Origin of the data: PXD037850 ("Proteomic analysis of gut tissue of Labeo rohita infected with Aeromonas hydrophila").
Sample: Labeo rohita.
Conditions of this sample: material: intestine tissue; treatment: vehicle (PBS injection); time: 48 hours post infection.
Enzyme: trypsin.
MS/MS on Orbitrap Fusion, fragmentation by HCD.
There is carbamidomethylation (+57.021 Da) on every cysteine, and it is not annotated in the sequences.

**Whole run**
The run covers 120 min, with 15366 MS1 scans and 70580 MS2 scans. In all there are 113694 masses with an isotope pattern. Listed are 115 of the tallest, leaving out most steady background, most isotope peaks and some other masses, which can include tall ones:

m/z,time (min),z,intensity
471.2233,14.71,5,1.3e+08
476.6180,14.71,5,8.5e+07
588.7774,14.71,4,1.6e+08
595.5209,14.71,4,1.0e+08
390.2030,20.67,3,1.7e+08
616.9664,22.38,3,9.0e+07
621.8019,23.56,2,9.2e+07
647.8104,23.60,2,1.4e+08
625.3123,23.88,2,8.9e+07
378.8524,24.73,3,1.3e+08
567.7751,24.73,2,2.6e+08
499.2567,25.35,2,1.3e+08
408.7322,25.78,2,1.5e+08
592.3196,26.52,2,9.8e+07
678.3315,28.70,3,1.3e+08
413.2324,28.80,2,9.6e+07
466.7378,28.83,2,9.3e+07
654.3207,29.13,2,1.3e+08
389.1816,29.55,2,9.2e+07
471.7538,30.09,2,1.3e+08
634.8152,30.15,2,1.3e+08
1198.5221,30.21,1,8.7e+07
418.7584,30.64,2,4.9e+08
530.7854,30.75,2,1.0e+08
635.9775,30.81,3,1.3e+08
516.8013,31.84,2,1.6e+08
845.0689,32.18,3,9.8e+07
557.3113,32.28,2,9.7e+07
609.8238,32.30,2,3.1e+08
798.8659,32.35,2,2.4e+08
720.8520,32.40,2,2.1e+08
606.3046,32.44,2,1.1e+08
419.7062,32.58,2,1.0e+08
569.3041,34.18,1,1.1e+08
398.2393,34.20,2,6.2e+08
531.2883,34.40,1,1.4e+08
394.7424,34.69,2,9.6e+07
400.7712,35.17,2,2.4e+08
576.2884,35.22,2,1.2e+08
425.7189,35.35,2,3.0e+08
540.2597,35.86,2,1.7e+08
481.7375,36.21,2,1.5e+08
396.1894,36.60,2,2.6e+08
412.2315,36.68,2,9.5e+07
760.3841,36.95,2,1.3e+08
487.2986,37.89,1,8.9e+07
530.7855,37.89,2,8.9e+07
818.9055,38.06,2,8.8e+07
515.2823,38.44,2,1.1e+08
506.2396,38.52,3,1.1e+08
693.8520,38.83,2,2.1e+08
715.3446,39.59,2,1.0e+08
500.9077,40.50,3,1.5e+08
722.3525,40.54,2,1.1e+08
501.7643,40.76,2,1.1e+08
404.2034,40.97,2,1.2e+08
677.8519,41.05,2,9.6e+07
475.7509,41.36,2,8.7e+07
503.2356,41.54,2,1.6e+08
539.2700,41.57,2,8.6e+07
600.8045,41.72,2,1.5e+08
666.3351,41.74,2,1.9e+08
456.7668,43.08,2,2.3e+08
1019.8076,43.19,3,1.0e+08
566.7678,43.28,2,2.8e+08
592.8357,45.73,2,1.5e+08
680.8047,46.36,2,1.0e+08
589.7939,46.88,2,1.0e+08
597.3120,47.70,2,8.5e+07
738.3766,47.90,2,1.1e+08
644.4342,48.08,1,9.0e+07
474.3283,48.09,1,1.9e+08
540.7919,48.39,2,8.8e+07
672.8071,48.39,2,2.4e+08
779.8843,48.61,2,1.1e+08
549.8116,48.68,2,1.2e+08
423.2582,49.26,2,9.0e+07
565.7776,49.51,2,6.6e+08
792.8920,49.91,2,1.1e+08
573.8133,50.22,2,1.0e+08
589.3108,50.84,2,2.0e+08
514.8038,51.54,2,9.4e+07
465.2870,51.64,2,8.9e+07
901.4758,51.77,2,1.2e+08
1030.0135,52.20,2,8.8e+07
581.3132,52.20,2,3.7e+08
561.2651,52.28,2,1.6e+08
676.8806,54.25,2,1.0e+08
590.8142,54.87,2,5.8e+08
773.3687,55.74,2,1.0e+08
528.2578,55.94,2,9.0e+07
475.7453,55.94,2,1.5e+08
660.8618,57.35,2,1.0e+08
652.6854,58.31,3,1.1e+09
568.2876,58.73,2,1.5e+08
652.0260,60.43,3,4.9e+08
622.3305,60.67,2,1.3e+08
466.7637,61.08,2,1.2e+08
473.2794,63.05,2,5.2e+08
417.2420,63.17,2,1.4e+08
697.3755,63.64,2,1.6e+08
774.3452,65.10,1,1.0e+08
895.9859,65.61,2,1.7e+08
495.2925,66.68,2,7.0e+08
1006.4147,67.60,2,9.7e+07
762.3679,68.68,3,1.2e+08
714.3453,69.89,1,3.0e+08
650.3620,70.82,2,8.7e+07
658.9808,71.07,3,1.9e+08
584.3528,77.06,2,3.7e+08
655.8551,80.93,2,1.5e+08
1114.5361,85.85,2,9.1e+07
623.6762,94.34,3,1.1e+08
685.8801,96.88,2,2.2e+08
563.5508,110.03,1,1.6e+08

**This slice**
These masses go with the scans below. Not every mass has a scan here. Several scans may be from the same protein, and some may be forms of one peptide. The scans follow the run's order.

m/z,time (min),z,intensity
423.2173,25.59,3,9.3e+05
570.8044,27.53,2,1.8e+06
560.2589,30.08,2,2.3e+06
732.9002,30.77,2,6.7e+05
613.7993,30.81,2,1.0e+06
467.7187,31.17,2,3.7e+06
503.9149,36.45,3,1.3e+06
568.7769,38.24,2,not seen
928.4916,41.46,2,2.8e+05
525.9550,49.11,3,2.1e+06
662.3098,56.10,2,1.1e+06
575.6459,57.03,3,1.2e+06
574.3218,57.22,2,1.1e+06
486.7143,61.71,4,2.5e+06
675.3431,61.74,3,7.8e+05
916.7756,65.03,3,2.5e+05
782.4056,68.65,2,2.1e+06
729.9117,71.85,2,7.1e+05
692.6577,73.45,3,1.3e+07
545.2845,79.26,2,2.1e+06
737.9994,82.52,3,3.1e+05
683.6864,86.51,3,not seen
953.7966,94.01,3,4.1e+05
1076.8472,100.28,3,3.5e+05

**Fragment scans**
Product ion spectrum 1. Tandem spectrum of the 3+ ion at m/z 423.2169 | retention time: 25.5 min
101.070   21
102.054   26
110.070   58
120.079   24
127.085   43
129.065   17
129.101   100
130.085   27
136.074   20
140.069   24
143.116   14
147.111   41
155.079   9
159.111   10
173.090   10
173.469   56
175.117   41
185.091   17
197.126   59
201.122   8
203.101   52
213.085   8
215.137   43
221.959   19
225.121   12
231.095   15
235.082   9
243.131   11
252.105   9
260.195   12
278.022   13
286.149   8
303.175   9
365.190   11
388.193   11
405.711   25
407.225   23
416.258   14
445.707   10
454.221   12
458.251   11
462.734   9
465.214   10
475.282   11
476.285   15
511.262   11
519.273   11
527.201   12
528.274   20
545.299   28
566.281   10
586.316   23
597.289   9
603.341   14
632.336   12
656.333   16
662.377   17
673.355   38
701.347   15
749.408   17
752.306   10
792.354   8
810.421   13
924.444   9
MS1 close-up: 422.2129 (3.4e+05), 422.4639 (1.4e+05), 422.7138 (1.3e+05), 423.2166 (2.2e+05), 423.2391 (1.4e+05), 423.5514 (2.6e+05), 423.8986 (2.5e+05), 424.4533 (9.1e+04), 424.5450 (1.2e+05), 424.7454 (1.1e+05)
Fragment assignments:
| m/z | ion |
|---|---|
| 175.12 | y_1 +R |
| 303.18 | y_2 +Q |
| 416.26 | y_3 +L |
| 545.30 | y_4 +E |
| 673.36 | y_5 +Q |
| 810.42 | y_6 +H |
| 405.71 | y_6 2+ |
| 462.73 | y_7 2+ +N |
| 519.27 | y_8 2+ +L |
| 231.10 | b_2 +TE |
| 286.15 | y_2-NH3 |
| 528.27 | y_4-NH3 |
| 656.33 | y_5-NH3 |
| 454.22 | y_7-NH3 2+ |
| 213.09 | b_2-H2O |
| 203.10 | a_2 |
| 365.19 | internal LNH |
| 101.07 | Imm-Q |
| 102.05 | Imm-E |
| 110.07 | Imm-H |
Rank 1: TELNHQELQR (prob. 99%)

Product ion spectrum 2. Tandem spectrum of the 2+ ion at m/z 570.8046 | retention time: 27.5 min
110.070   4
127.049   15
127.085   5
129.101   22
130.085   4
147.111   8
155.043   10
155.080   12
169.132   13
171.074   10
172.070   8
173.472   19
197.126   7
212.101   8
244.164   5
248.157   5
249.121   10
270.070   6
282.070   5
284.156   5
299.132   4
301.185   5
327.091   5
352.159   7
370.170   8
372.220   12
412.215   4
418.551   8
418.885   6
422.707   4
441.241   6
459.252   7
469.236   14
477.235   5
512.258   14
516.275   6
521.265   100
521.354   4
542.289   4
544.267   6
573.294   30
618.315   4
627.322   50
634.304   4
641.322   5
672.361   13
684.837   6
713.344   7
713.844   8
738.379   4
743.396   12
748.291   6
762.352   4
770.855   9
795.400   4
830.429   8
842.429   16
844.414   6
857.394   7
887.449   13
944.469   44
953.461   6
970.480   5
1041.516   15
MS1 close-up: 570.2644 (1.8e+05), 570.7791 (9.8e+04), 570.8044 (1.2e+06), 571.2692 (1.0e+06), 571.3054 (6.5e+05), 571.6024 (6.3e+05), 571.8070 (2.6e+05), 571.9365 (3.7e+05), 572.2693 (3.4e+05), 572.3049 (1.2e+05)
Fragment assignments:
| m/z | ion |
|---|---|
| 147.11 | y_1 +K |
| 248.16 | y_2 +T |
| 459.25 | y_4 +PN |
| 516.28 | y_5 +G |
| 573.29 | y_6 +G |
| 672.36 | y_7 +V |
| 743.40 | y_8 +A |
| 830.43 | y_9 +S |
| 887.45 | y_10 +G |
| 944.47 | y_11 +G |
| 1041.52 | y_12 +P |
| 521.27 | y_12 2+ |
| 197.13 | b_2 +VP |
| 469.24 | b_6 |
| 129.10 | y_1-H2O |
| 130.09 | y_1-NH3 |
| 441.24 | y_4-H2O |
| 512.26 | y_12-H2O 2+ |
| 169.13 | a_2 |
| 127.09 | internal PG-CO |
| 155.08 | internal PG |
| 212.10 | internal PN |
| 299.13 | internal PGGS |
| 370.17 | internal GPNT |
Rank 1: VPGGSAVGGPNTK (prob. 99%)

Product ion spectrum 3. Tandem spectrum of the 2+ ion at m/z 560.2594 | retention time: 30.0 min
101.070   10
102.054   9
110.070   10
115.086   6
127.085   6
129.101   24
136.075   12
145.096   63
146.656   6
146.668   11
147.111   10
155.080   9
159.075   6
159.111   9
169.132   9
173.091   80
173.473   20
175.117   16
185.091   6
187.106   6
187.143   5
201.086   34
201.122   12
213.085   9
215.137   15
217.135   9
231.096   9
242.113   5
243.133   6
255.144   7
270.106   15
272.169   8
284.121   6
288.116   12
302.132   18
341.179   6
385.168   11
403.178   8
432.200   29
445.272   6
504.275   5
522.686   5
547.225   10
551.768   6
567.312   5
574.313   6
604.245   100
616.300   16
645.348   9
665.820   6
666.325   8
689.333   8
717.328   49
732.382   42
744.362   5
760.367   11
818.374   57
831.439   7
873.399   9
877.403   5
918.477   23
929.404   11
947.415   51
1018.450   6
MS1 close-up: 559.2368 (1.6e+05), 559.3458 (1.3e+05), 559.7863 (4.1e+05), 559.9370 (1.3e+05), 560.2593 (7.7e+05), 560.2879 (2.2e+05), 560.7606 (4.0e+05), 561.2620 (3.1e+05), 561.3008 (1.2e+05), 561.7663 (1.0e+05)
Fragment assignments:
| m/z | ion |
|---|---|
| 175.12 | y_1 +R |
| 272.17 | y_2 +P |
| 432.20 | y_3 +C |
| 547.23 | y_4 +D |
| 604.25 | y_5 +G |
| 717.33 | y_6 +L |
| 818.37 | y_7 +T |
| 947.42 | y_8 +E |
| 1018.45 | y_9 +A |
| 173.09 | b_2 +TA |
| 302.13 | b_3 +E |
| 403.18 | b_4 +T |
| 255.14 | y_2-NH3 |
| 929.40 | y_8-H2O |
| 155.08 | b_2-H2O |
| 284.12 | b_3-H2O |
| 385.17 | b_4-H2O |
| 145.10 | a_2 |
| 187.14 | internal TL-CO |
| 201.09 | internal AE |
| 213.09 | internal ET-H2O |
| 215.14 | internal TL |
| 231.10 | internal ET |
| 102.05 | Imm-E |
Rank 1: TAETLGDCPR (prob. 99%)

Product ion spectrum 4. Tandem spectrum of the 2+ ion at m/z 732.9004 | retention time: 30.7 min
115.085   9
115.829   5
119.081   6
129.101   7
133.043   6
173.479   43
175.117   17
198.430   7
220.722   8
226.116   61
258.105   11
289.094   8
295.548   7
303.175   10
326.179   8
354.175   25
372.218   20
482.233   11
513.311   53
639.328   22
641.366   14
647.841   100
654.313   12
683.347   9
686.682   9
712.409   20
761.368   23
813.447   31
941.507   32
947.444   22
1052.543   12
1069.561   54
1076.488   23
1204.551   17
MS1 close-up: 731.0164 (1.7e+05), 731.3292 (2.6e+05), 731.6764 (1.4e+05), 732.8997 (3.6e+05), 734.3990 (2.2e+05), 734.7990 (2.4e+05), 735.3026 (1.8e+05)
Fragment assignments:
| m/z | ion |
|---|---|
| 175.12 | y_1 +R |
| 303.18 | y_2 +Q |
| 513.31 | y_4 +PI |
| 641.37 | y_5 +Q |
| 712.41 | y_6 +A |
| 813.45 | y_7 +T |
| 941.51 | y_8 +Q |
| 1069.56 | y_9 +Q |
| 647.84 | y_11 2+ +PQ |
| 1052.54 | y_9-NH3 |
| 639.33 | y_11-NH3 2+ |
| 226.12 | internal PQ |
| 354.18 | internal PQQ |
| 482.23 | internal PQQQ |
| 654.31 | internal PQQQTA |
Rank 1: VAPQQQTAQPIQR (prob. 99%)
Apparently also in the isolation window: TCQEWSSQSPQK [z=2] - y_3 372.22, y_7 761.37, y_8 947.44, y_9 1076.49, y_10 1204.55

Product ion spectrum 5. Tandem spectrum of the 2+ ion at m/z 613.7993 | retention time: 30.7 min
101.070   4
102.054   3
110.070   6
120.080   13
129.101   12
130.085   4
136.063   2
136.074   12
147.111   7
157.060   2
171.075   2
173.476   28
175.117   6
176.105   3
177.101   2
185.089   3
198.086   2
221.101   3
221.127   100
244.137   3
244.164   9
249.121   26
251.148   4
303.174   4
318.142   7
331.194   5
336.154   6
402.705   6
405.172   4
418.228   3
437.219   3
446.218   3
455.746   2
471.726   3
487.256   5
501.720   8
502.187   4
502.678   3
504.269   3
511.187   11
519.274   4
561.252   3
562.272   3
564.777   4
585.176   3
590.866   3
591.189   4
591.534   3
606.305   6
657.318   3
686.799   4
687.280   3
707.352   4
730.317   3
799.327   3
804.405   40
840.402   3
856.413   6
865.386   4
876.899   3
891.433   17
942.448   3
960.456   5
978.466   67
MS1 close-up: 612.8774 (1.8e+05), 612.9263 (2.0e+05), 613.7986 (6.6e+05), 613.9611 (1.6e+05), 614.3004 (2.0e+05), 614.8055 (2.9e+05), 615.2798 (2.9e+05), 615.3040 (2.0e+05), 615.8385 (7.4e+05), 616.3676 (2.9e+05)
Fragment assignments:
| m/z | ion |
|---|---|
| 147.11 | y_1 +K |
| 244.16 | y_2 +P |
| 331.19 | y_3 +S |
| 418.23 | y_4 +S |
| 519.27 | y_5 +T |
| 606.31 | y_6 +S |
| 707.35 | y_7 +T |
| 804.41 | y_8 +P |
| 402.71 | y_8 2+ |
| 891.43 | y_9 +S |
| 446.22 | y_9 2+ |
| 978.47 | y_10 +S |
| 249.12 | b_2 +TF |
| 336.15 | b_3 +S |
| 129.10 | y_1-H2O |
| 130.09 | y_1-NH3 |
| 437.22 | y_9-H2O 2+ |
| 960.46 | y_10-H2O |
| 318.14 | b_3-H2O |
| 405.17 | b_4-H2O |
| 221.13 | a_2 |
| 185.09 | internal SP |
| 120.08 | Imm-F |
Rank 1: TFSSPTSTSSPK (prob. 99%)

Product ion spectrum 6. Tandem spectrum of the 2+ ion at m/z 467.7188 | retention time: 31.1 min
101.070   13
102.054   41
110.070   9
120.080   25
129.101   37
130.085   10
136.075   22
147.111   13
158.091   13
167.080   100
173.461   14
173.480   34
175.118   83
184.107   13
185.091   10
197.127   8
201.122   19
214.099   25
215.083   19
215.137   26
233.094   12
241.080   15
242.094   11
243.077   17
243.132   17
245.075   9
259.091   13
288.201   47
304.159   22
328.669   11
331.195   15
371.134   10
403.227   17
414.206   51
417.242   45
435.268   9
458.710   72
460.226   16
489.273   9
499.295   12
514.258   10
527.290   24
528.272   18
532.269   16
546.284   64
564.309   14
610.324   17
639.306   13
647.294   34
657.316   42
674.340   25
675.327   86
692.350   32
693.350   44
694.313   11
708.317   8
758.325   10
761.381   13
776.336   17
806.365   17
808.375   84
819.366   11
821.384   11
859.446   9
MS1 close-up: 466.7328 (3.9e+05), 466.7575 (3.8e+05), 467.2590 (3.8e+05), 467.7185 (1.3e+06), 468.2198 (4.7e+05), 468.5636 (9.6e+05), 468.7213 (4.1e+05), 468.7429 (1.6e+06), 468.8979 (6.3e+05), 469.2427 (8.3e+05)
Fragment assignments:
| m/z | ion |
|---|---|
| 175.12 | y_1 +R |
| 288.20 | y_2 +L |
| 417.24 | y_3 +E |
| 546.28 | y_4 +E |
| 675.33 | y_5 +E |
| 806.37 | y_6 +M |
| 158.09 | y_1-NH3 |
| 528.27 | y_4-H2O |
| 657.32 | y_5-H2O |
| 242.09 | b_2-H2O |
| 243.08 | b_2-NH3 |
| 371.13 | b_3-H2O |
| 101.07 | a_1 |
| 458.71 | parent-H2O 2+ |
| 102.05 | Imm-E |
Rank 1: QMEEELR (prob. 90%)

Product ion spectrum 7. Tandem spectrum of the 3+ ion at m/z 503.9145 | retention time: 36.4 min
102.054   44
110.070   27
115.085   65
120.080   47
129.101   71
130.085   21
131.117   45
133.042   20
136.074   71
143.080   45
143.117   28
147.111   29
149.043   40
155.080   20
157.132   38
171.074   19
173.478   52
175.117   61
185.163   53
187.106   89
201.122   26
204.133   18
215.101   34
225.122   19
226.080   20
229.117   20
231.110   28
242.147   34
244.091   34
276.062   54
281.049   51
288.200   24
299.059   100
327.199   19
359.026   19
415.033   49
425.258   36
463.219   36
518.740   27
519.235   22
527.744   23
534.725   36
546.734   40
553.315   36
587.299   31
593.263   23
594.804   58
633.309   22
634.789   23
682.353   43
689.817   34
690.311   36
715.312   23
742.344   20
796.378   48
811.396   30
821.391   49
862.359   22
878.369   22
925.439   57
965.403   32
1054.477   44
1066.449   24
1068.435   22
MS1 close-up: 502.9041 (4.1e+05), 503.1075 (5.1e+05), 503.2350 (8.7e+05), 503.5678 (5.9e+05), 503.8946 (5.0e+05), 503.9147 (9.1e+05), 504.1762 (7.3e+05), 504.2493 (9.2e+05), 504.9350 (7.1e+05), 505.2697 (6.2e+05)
Fragment assignments:
| m/z | ion |
|---|---|
| 175.12 | y_1 +R |
| 288.20 | y_2 +L |
| 425.26 | y_3 +H |
| 553.32 | y_4 +Q |
| 682.35 | y_5 +E |
| 811.40 | y_6 +E |
| 925.44 | y_7 +N |
| 463.22 | y_7 2+ |
| 1054.48 | y_8 +E |
| 527.74 | y_8 2+ |
| 634.79 | y_10 2+ +DV |
| 242.15 | b_2 +IQ |
| 518.74 | y_8-H2O 2+ |
| 519.24 | y_8-NH3 2+ |
| 689.82 | y_11-H2O 2+ |
| 690.31 | y_11-NH3 2+ |
| 225.12 | b_2-NH3 |
| 1068.44 | b_9-NH3 |
| 102.05 | Imm-E |
| 110.07 | Imm-H |
Rank 1: IQDVENEEQHLR (prob. 99%)

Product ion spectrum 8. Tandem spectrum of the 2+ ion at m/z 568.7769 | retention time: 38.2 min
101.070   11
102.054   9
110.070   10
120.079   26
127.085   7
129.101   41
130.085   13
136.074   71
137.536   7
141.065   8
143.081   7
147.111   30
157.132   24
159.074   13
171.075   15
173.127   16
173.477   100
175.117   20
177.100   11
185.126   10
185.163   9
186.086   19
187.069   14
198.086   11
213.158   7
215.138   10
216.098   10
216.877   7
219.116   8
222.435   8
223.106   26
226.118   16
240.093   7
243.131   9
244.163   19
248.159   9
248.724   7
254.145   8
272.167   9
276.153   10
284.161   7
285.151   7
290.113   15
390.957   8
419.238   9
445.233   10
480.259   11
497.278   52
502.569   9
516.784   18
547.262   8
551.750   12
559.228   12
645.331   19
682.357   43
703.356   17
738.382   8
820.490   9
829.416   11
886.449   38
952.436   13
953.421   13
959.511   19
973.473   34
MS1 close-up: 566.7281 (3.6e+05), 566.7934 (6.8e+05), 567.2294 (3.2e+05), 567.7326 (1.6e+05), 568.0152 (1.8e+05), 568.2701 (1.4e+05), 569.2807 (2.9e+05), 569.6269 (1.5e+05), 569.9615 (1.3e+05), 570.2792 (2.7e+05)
Fragment assignments:
| m/z | ion |
|---|---|
| 175.12 | y_1 +R |
| 272.17 | y_2 +P |
| 497.28 | y_4 +PQ |
| 682.36 | y_6 +GQ |
| 829.42 | y_7 +F |
| 886.45 | y_8 +G |
| 973.47 | y_9 +S |
| 290.11 | b_3-H2O |
| 223.11 | a_2 |
| 101.07 | Imm-Q |
| 120.08 | Imm-F |
| 136.07 | Imm-Y |
Rank 1: YSGFGQPQPR (prob. 99%)

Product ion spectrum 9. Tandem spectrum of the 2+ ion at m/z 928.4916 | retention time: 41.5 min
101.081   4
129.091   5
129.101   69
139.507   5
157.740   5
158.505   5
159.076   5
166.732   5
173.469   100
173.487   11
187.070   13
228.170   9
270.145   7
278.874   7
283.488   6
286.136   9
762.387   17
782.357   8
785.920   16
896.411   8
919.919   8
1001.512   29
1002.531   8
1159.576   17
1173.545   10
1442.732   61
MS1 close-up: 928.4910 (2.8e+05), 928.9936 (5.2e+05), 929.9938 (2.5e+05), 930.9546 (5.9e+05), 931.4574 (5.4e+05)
Fragment assignments:
| m/z | ion |
|---|---|
| 762.39 | y_8 |
| 1001.51 | y_11 +PAA |
| 1159.58 | y_13 +SA |
| 1442.73 | y_16 +PSV |
| 785.92 | y_17 2+ +K |
| 187.07 | b_2 +DA |
| 286.14 | b_3 +V |
| 129.10 | y_1-H2O |
| 159.08 | a_2 |
Rank 1: DAVKPSVSAPAAPVASSSSK (prob. 90%)

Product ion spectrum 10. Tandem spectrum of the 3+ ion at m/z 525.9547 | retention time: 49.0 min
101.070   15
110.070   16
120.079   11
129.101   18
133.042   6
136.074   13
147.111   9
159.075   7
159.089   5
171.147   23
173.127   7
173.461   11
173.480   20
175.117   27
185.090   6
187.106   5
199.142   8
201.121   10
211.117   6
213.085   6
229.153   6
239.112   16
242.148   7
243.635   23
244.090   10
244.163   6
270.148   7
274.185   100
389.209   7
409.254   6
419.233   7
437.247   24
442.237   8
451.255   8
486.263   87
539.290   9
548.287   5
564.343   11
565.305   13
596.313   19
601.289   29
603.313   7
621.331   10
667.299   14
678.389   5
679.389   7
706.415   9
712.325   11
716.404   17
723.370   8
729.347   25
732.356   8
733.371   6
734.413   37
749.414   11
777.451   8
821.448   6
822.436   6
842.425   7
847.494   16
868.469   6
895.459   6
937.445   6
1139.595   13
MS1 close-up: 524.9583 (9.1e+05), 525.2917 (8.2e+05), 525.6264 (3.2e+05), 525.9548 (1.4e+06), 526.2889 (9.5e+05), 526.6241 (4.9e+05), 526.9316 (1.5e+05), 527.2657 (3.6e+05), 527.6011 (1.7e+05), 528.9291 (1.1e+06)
Fragment assignments:
| m/z | ion |
|---|---|
| 175.12 | y_1 +R |
| 274.19 | y_2 +V |
| 389.21 | y_3 +D |
| 486.26 | y_4 +P |
| 243.64 | y_4 2+ |
| 601.29 | y_5 +D |
| 729.35 | y_6 +Q |
| 842.43 | y_7 +L |
| 1139.60 | y_10 +PSL |
| 199.14 | b_2 +VV |
| 437.25 | b_4 +TH |
| 621.33 | b_6 +PS |
| 734.41 | b_7 +L |
| 847.49 | b_8 +L |
| 712.33 | y_6-NH3 |
| 419.23 | b_4-H2O |
| 716.40 | b_7-H2O |
| 171.15 | a_2 |
| 409.25 | a_4 |
| 706.42 | a_7 |
| 173.13 | internal VT-CO |
| 185.09 | internal PS |
| 201.12 | internal VT |
| 211.12 | internal TH-CO |
| 213.09 | internal DP |
| 239.11 | internal TH |
| 242.15 | internal LQ |
| 244.09 | internal QD |
| 101.07 | Imm-Q |
| 110.07 | Imm-H |
Rank 1: VVTHPSLLQDPDVR (prob. 99%)

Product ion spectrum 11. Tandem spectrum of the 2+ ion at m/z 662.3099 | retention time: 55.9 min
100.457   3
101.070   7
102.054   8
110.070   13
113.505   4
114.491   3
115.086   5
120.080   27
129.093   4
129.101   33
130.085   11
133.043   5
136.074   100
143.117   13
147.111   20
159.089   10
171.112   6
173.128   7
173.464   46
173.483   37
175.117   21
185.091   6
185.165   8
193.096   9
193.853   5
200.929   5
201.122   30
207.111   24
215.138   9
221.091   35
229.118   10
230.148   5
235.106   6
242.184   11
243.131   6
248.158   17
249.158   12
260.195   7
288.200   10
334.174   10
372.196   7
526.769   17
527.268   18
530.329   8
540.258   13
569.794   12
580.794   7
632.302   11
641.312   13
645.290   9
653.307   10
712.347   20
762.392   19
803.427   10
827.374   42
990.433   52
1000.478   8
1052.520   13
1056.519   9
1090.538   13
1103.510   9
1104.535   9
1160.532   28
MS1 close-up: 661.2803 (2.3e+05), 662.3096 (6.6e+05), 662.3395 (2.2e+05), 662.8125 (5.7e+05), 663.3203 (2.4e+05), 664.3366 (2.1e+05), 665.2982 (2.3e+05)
Fragment assignments:
| m/z | ion |
|---|---|
| 147.11 | y_1 +K |
| 248.16 | y_2 +T |
| 540.26 | y_4 +YE |
| 641.31 | y_5 +T |
| 712.35 | y_6 +A |
| 827.37 | y_7 +D |
| 990.43 | y_8 +Y |
| 1103.51 | y_9 +L |
| 1160.53 | y_10 +G |
| 221.09 | b_2 +YG |
| 334.17 | b_3 +L |
| 129.10 | y_1-H2O |
| 130.09 | y_1-NH3 |
| 230.15 | y_2-H2O |
| 193.10 | a_2 |
| 653.31 | parent-H2O 2+ |
| 143.12 | internal GL-CO |
| 171.11 | internal GL |
| 102.05 | Imm-E |
| 136.07 | Imm-Y |
Rank 1: YGLYDATYETK (prob. 99%)

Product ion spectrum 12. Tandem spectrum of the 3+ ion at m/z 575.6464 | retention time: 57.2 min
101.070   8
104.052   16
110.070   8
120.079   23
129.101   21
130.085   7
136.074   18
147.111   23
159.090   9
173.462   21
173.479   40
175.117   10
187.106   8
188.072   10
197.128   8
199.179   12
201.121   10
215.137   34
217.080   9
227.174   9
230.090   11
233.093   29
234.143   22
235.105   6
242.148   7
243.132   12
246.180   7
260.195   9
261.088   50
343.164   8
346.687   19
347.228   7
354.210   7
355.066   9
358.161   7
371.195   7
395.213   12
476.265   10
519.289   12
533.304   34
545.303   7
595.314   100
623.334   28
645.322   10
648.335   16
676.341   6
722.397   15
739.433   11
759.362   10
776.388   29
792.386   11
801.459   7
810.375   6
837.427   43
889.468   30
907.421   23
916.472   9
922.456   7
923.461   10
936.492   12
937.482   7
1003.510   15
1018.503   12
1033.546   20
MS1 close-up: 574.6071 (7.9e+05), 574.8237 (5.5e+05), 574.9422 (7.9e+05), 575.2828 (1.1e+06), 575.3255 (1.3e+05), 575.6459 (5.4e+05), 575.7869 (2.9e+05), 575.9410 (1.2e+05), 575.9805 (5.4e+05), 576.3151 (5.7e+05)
Fragment assignments:
| m/z | ion |
|---|---|
| 147.11 | y_1 +K |
| 246.18 | y_2 +V |
| 476.27 | y_4 +TE |
| 623.33 | y_5 +F |
| 722.40 | y_6 +V |
| 837.43 | y_7 +D |
| 936.49 | y_8 +V |
| 1033.55 | y_9 +P |
| 354.21 | b_3 +KPQ |
| 595.31 | b_6 +PSG |
| 346.69 | b_7 2+ +P |
| 395.21 | b_8 2+ +P |
| 1003.51 | b_10 +VD |
| 129.10 | y_1-H2O |
| 130.09 | y_1-NH3 |
| 101.07 | Imm-Q |
| 120.08 | Imm-F |
Rank 1: KPQPSGPPVDVFTEVK (prob. 99%)

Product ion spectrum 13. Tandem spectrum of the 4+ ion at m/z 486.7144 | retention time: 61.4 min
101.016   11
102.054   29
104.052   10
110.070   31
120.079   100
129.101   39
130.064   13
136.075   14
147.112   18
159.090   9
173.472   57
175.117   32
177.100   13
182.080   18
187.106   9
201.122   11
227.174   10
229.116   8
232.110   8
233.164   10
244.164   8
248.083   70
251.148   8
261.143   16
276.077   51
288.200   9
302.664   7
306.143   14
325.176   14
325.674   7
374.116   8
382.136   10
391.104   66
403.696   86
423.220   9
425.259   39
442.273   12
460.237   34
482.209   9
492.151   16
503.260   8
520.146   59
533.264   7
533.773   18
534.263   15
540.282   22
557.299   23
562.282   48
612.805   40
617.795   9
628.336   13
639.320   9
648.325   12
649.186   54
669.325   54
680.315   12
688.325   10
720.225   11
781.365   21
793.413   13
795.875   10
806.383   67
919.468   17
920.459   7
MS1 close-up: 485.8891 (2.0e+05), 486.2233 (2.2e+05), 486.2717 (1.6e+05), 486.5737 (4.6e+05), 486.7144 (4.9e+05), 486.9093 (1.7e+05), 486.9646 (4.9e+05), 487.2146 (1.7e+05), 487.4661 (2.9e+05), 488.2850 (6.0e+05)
Fragment assignments: none made
Rank 1: unknown

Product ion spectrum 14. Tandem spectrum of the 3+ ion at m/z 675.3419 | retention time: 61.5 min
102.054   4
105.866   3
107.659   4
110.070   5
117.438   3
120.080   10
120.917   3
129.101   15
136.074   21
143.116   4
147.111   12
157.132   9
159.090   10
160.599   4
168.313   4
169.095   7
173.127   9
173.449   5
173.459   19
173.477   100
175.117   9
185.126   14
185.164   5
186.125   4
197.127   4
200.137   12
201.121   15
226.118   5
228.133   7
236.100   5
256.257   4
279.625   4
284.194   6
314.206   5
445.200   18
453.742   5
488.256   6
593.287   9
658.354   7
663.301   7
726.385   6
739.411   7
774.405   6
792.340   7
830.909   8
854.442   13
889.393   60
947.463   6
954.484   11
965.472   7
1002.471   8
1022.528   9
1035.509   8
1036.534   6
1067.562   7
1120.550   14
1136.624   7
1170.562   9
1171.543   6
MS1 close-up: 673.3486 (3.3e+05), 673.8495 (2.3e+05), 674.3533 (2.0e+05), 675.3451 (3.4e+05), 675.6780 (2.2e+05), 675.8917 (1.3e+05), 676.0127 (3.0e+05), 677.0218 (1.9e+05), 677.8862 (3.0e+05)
Fragment assignments:
| m/z | ion |
|---|---|
| 175.12 | y_1 +R |
| 663.30 | y_6 |
| 792.34 | y_7 +E |
| 889.39 | y_8 +P |
| 445.20 | y_8 2+ |
| 1002.47 | y_9 +L |
| 1170.56 | y_11 +PA |
| 726.39 | b_6 |
| 854.44 | b_7 +Q |
| 1022.53 | b_9 +PA |
| 226.12 | b_2-NH3 |
| 102.05 | Imm-E |
| 159.09 | Imm-W |
Rank 1: KNPLSWQPALPETSGENR (prob. 90%)

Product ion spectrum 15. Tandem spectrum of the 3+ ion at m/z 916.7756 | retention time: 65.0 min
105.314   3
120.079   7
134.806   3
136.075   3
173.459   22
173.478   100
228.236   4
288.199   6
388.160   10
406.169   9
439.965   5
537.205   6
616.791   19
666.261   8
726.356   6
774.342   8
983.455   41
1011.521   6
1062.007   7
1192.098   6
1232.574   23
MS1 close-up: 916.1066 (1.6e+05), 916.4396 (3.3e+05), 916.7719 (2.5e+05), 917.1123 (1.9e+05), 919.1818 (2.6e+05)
Fragment assignments: none made
Rank 1: not identified

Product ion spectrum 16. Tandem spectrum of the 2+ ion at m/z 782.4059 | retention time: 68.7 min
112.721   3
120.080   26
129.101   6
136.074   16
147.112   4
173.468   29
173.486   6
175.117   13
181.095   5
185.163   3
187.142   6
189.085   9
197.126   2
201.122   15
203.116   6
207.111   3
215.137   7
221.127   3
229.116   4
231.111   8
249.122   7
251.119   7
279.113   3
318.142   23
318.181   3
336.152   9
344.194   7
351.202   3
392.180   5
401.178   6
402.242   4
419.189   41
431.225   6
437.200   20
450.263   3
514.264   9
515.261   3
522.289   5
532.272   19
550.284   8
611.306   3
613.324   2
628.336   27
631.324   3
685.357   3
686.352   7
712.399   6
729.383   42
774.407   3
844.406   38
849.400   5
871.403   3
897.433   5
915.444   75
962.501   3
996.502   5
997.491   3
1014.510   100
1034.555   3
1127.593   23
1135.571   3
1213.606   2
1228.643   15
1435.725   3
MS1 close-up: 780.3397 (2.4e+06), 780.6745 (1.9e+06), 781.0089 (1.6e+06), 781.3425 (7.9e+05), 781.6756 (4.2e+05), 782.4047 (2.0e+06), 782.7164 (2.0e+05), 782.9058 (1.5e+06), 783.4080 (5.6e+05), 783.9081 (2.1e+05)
Fragment assignments:
| m/z | ion |
|---|---|
| 175.12 | y_1 +R |
| 402.24 | y_3 +NL |
| 628.34 | y_5 +PE |
| 729.38 | y_6 +T |
| 844.41 | y_7 +D |
| 915.44 | y_8 +A |
| 1014.51 | y_9 +V |
| 1127.59 | y_10 +L |
| 1228.64 | y_11 +T |
| 189.09 | b_2 +TS |
| 336.15 | b_3 +F |
| 437.20 | b_4 +T |
| 550.28 | b_5 +L |
| 611.31 | y_5-NH3 |
| 897.43 | y_8-H2O |
| 996.50 | y_9-H2O |
| 997.49 | y_9-NH3 |
| 318.14 | b_3-H2O |
| 419.19 | b_4-H2O |
| 532.27 | b_5-H2O |
| 522.29 | a_5 |
| 187.14 | internal TL-CO |
| 197.13 | internal TL-H2O |
| 215.14 | internal TL |
| 221.13 | internal FT-CO |
| 231.11 | internal FT-H2O |
| 249.12 | internal FT |
| 120.08 | Imm-F |
Rank 1: TSFTLVADTPENLR (prob. 75%); alternatively other (prob. 25%)

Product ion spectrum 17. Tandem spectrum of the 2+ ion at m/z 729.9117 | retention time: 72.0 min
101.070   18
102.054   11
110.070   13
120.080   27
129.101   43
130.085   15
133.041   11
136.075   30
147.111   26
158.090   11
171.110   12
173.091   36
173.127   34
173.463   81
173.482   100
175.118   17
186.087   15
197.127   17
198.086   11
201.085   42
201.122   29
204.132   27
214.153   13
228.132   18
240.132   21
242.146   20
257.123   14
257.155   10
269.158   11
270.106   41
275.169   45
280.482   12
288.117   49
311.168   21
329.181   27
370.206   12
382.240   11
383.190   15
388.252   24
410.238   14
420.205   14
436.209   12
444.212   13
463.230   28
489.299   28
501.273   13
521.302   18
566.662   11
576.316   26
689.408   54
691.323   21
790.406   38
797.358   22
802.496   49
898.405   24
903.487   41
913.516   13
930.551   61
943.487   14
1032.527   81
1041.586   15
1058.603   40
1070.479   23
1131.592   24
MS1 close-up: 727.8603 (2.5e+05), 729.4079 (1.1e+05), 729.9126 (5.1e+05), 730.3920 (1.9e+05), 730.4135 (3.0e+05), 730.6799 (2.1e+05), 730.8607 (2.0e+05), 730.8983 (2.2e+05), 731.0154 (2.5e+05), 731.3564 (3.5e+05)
Fragment assignments:
| m/z | ion |
|---|---|
| 147.11 | y_1 +K |
| 204.13 | y_2 +G |
| 275.17 | y_3 +A |
| 388.25 | y_4 +L |
| 489.30 | y_5 +T |
| 689.41 | y_7 +TV |
| 802.50 | y_8 +I |
| 930.55 | y_9 +Q |
| 1058.60 | y_10 +Q |
| 201.09 | b_2 +AE |
| 288.12 | b_3 +S |
| 129.10 | y_1-H2O |
| 130.09 | y_1-NH3 |
| 913.52 | y_9-NH3 |
| 1041.59 | y_10-NH3 |
| 521.30 | y_10-NH3 2+ |
| 270.11 | b_3-H2O |
| 383.19 | b_4-H2O |
| 173.09 | a_2 |
| 242.15 | internal LAG |
| 311.17 | internal SLQ-H2O |
| 329.18 | internal SLQ |
| 370.21 | internal LQQ |
| 101.07 | Imm-Q |
| 102.05 | Imm-E |
Rank 1: AESLQQITVTLAGK (prob. 99%)

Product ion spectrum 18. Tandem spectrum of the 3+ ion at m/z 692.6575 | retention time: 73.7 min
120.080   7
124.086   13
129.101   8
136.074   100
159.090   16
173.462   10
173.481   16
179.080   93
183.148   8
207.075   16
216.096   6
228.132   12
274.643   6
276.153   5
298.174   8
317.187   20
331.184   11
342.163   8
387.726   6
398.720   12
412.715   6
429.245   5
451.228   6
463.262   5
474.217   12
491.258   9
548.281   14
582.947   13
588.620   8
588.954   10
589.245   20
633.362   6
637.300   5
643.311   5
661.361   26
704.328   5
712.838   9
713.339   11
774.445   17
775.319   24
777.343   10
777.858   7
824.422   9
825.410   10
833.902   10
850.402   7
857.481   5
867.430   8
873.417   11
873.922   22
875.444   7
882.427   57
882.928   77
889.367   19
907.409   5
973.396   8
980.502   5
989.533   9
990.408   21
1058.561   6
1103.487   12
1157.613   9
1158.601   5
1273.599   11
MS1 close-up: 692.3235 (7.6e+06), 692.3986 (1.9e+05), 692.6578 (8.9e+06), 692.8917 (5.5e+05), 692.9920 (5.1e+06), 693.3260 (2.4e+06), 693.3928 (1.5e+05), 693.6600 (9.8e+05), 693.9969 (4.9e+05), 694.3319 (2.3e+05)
Fragment assignments: none made
Rank 1: unassigned

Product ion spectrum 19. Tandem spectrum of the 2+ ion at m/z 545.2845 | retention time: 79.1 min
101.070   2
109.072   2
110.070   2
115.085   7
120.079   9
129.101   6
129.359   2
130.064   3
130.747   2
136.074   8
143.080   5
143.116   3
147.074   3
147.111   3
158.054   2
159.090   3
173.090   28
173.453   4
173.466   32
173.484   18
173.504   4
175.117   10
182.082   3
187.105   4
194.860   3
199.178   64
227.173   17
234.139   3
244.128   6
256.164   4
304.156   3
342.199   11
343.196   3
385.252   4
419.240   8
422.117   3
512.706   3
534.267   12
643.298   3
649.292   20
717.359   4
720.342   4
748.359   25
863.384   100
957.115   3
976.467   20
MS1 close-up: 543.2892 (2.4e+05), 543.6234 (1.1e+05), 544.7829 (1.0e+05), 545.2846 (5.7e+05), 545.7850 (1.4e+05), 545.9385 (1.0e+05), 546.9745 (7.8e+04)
Fragment assignments:
| m/z | ion |
|---|---|
| 175.12 | y_1 +R |
| 419.24 | y_3 +LM |
| 534.27 | y_4 +D |
| 649.29 | y_5 +D |
| 748.36 | y_6 +V |
| 863.38 | y_7 +D |
| 976.47 | y_8 +L |
| 227.17 | b_2 +LL |
| 342.20 | b_3 +D |
| 199.18 | a_2 |
Rank 1: LLDVDDLMR (prob. 99%)

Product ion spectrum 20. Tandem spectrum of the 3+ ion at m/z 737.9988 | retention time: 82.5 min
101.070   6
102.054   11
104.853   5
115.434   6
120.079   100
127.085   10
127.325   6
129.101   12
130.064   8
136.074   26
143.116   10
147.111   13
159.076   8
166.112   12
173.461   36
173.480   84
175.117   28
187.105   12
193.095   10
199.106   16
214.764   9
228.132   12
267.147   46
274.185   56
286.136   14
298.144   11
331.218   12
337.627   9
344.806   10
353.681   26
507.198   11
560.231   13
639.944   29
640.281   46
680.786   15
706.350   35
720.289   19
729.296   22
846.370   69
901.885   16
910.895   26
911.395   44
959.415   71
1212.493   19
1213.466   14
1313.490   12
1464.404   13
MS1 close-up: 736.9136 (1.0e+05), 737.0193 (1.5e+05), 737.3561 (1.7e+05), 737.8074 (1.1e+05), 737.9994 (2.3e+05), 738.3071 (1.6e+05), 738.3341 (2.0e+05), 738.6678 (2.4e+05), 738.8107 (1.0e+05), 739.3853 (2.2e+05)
Fragment assignments:
| m/z | ion |
|---|---|
| 175.12 | y_1 +R |
| 331.22 | y_2 +R |
| 166.11 | y_2 2+ |
| 706.35 | y_5 +PYD |
| 353.68 | y_5 2+ |
| 846.37 | y_13 2+ |
| 910.90 | y_14 2+ +E |
| 959.42 | y_15 2+ +P |
| 639.94 | y_15 3+ |
| 901.89 | y_14-H2O 2+ |
| 267.15 | a_2 |
| 560.23 | internal PEGFE |
| 102.05 | Imm-E |
| 120.08 | Imm-F |
| 136.07 | Imm-Y |
| 640.28 | y_15 3+ iso1 |
| 911.40 | y_14 2+ iso1 |
Rank 1: FFPEGFEYCTLDPYDRR (prob. 90%)

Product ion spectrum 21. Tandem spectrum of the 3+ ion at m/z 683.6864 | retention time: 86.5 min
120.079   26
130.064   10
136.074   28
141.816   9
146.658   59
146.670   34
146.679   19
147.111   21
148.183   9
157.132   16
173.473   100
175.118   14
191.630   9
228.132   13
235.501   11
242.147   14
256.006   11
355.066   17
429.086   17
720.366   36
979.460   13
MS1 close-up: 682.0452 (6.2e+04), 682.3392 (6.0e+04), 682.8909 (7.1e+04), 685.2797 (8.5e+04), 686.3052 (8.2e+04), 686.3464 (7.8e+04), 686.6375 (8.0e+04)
Fragment assignments: none made
Rank 1: none found

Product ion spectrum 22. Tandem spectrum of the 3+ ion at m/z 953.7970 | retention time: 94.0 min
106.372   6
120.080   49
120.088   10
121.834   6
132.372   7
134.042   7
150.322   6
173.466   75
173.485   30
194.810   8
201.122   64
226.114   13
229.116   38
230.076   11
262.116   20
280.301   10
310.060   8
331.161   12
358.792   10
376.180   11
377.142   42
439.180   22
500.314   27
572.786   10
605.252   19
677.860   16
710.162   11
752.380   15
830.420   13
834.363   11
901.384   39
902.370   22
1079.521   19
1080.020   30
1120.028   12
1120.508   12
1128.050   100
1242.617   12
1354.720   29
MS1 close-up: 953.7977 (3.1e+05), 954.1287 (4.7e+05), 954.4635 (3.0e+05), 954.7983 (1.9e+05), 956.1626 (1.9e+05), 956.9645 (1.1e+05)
Fragment assignments:
| m/z | ion |
|---|---|
| 500.31 | y_4 |
| 830.42 | y_7 +NSE |
| 572.79 | y_10 2+ +SNI |
| 1354.72 | y_12 +PL |
| 677.86 | y_12 2+ |
| 1079.52 | y_19 2+ |
| 1128.05 | y_20 2+ +P |
| 229.12 | b_2 +DI |
| 376.18 | b_3 +F |
| 605.25 | b_5 +ND |
| 201.12 | a_2 |
| 226.11 | internal PQ |
| 230.08 | internal ND |
| 262.12 | internal FN |
| 377.14 | internal FND |
| 439.18 | internal DPPE |
| 120.08 | Imm-F |
| 1080.02 | y_19 2+ iso1 |
Rank 1: DIFNDPPEDIFSDPLSNINSEPQKK (prob. 90%)

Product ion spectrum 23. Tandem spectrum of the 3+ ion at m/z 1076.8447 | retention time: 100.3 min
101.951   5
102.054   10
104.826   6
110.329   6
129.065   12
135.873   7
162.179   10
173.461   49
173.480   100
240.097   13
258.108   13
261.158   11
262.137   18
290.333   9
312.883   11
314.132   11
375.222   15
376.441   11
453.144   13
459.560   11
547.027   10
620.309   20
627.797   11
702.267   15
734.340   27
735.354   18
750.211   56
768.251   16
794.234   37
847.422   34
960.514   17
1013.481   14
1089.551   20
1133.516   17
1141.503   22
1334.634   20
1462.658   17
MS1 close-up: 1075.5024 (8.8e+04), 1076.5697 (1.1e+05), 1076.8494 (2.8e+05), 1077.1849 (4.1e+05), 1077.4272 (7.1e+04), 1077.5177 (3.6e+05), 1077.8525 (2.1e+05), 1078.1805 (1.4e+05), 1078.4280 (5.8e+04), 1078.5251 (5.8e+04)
Fragment assignments:
| m/z | ion |
|---|---|
| 262.14 | y_2 +DK |
| 375.22 | y_3 +L |
| 620.31 | y_5 +NM |
| 734.34 | y_6 +N |
| 847.42 | y_7 +L |
| 960.51 | y_8 +I |
| 1089.55 | y_9 +E |
| 1462.66 | y_12 +EDE |
| 258.11 | b_2 +EQ |
| 702.27 | b_6 |
| 1141.50 | b_11 |
| 240.10 | b_2-H2O |
| 102.05 | a_1 |
| 314.13 | internal PDT |
Rank 1: EQPDTMGPLTAEQLAAIEDEEILNNMLDK (prob. 90%)

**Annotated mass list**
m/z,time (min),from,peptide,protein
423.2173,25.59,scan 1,TELNHQELQR,Butyrophilin subfamily 1 member A1-like isoform X2 (A0A498M960)
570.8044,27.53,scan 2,VPGGSAVGGPNTK,Smoothelin-like protein (A0A498MJ23)
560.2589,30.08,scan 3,TAETLGDCPR,Smoothelin-like protein (A0A498MJ23)
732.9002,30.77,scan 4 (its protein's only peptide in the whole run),VAPQQQTAQPIQR,Transport Sec31A-like protein (A0A498LU62) (rests on one peptide)
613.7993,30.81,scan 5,TFSSPTSTSSPK,Smoothelin-like protein (A0A498MJ23)
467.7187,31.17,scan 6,QMEEELR,-
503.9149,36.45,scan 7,IQDVENEEQHLR,Sorting nexin-1 (A0ABQ8LDV5)
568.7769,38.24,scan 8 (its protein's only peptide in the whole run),YSGFGQPQPR,Interferon-inducible Gig1 (A0A498LKZ2) (rests on one peptide)
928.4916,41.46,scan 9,DAVKPSVSAPAAPVASSSSK,Sorting nexin-1 (A0ABQ8LDV5)
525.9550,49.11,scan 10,VVTHPSLLQDPDVR,Sorting nexin-1 (A0ABQ8LDV5)
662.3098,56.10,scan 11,YGLYDATYETK,Cofilin-2 (A0A498MQK3)
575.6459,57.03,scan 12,KPQPSGPPVDVFTEVK,Sorting nexin-1 (A0ABQ8LDV5)
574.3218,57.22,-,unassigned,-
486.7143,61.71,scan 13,unassigned,-
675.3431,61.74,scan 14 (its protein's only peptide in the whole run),KNPLSWQPALPETSGENR,Signal peptidase complex subunit 1 (A0A498LIS4) (rests on one peptide)
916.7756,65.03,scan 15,unassigned,-
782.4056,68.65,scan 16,TSFTLVADTPENLR (uncertain),-
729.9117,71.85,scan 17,AESLQQITVTLAGK,Complement C3 (W8PGK7)
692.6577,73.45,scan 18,unassigned,-
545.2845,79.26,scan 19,LLDVDDLMR,Smoothelin-like protein (A0A498MJ23)
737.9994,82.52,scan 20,FFPEGFEYCTLDPYDRR,Smoothelin-like protein (A0A498MJ23)
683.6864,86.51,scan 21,unassigned,-
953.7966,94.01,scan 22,DIFNDPPEDIFSDPLSNINSEPQKK,Sorting nexin-1 (A0ABQ8LDV5)
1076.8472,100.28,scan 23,EQPDTMGPLTAEQLAAIEDEEILNNMLDK,Smoothelin-like protein (A0A498MJ23)

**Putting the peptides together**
- Scans 2, 3, 5, 19, 20 and 23: 6 peptides of Smoothelin-like protein (ROHU_024260, A0A498MJ23). These scans cover residues 14-42, 116-127, 142-154, 196-212 and 221-239 of its 272 residues.
- Scans 7, 9, 10, 12 and 22: 5 peptides of Sorting nexin-1 (H4Q32_018686, A0ABQ8LDV5). These scans cover residues 572-596, 701-716, 780-799, 923-936 and 987-998 of its 1237 residues.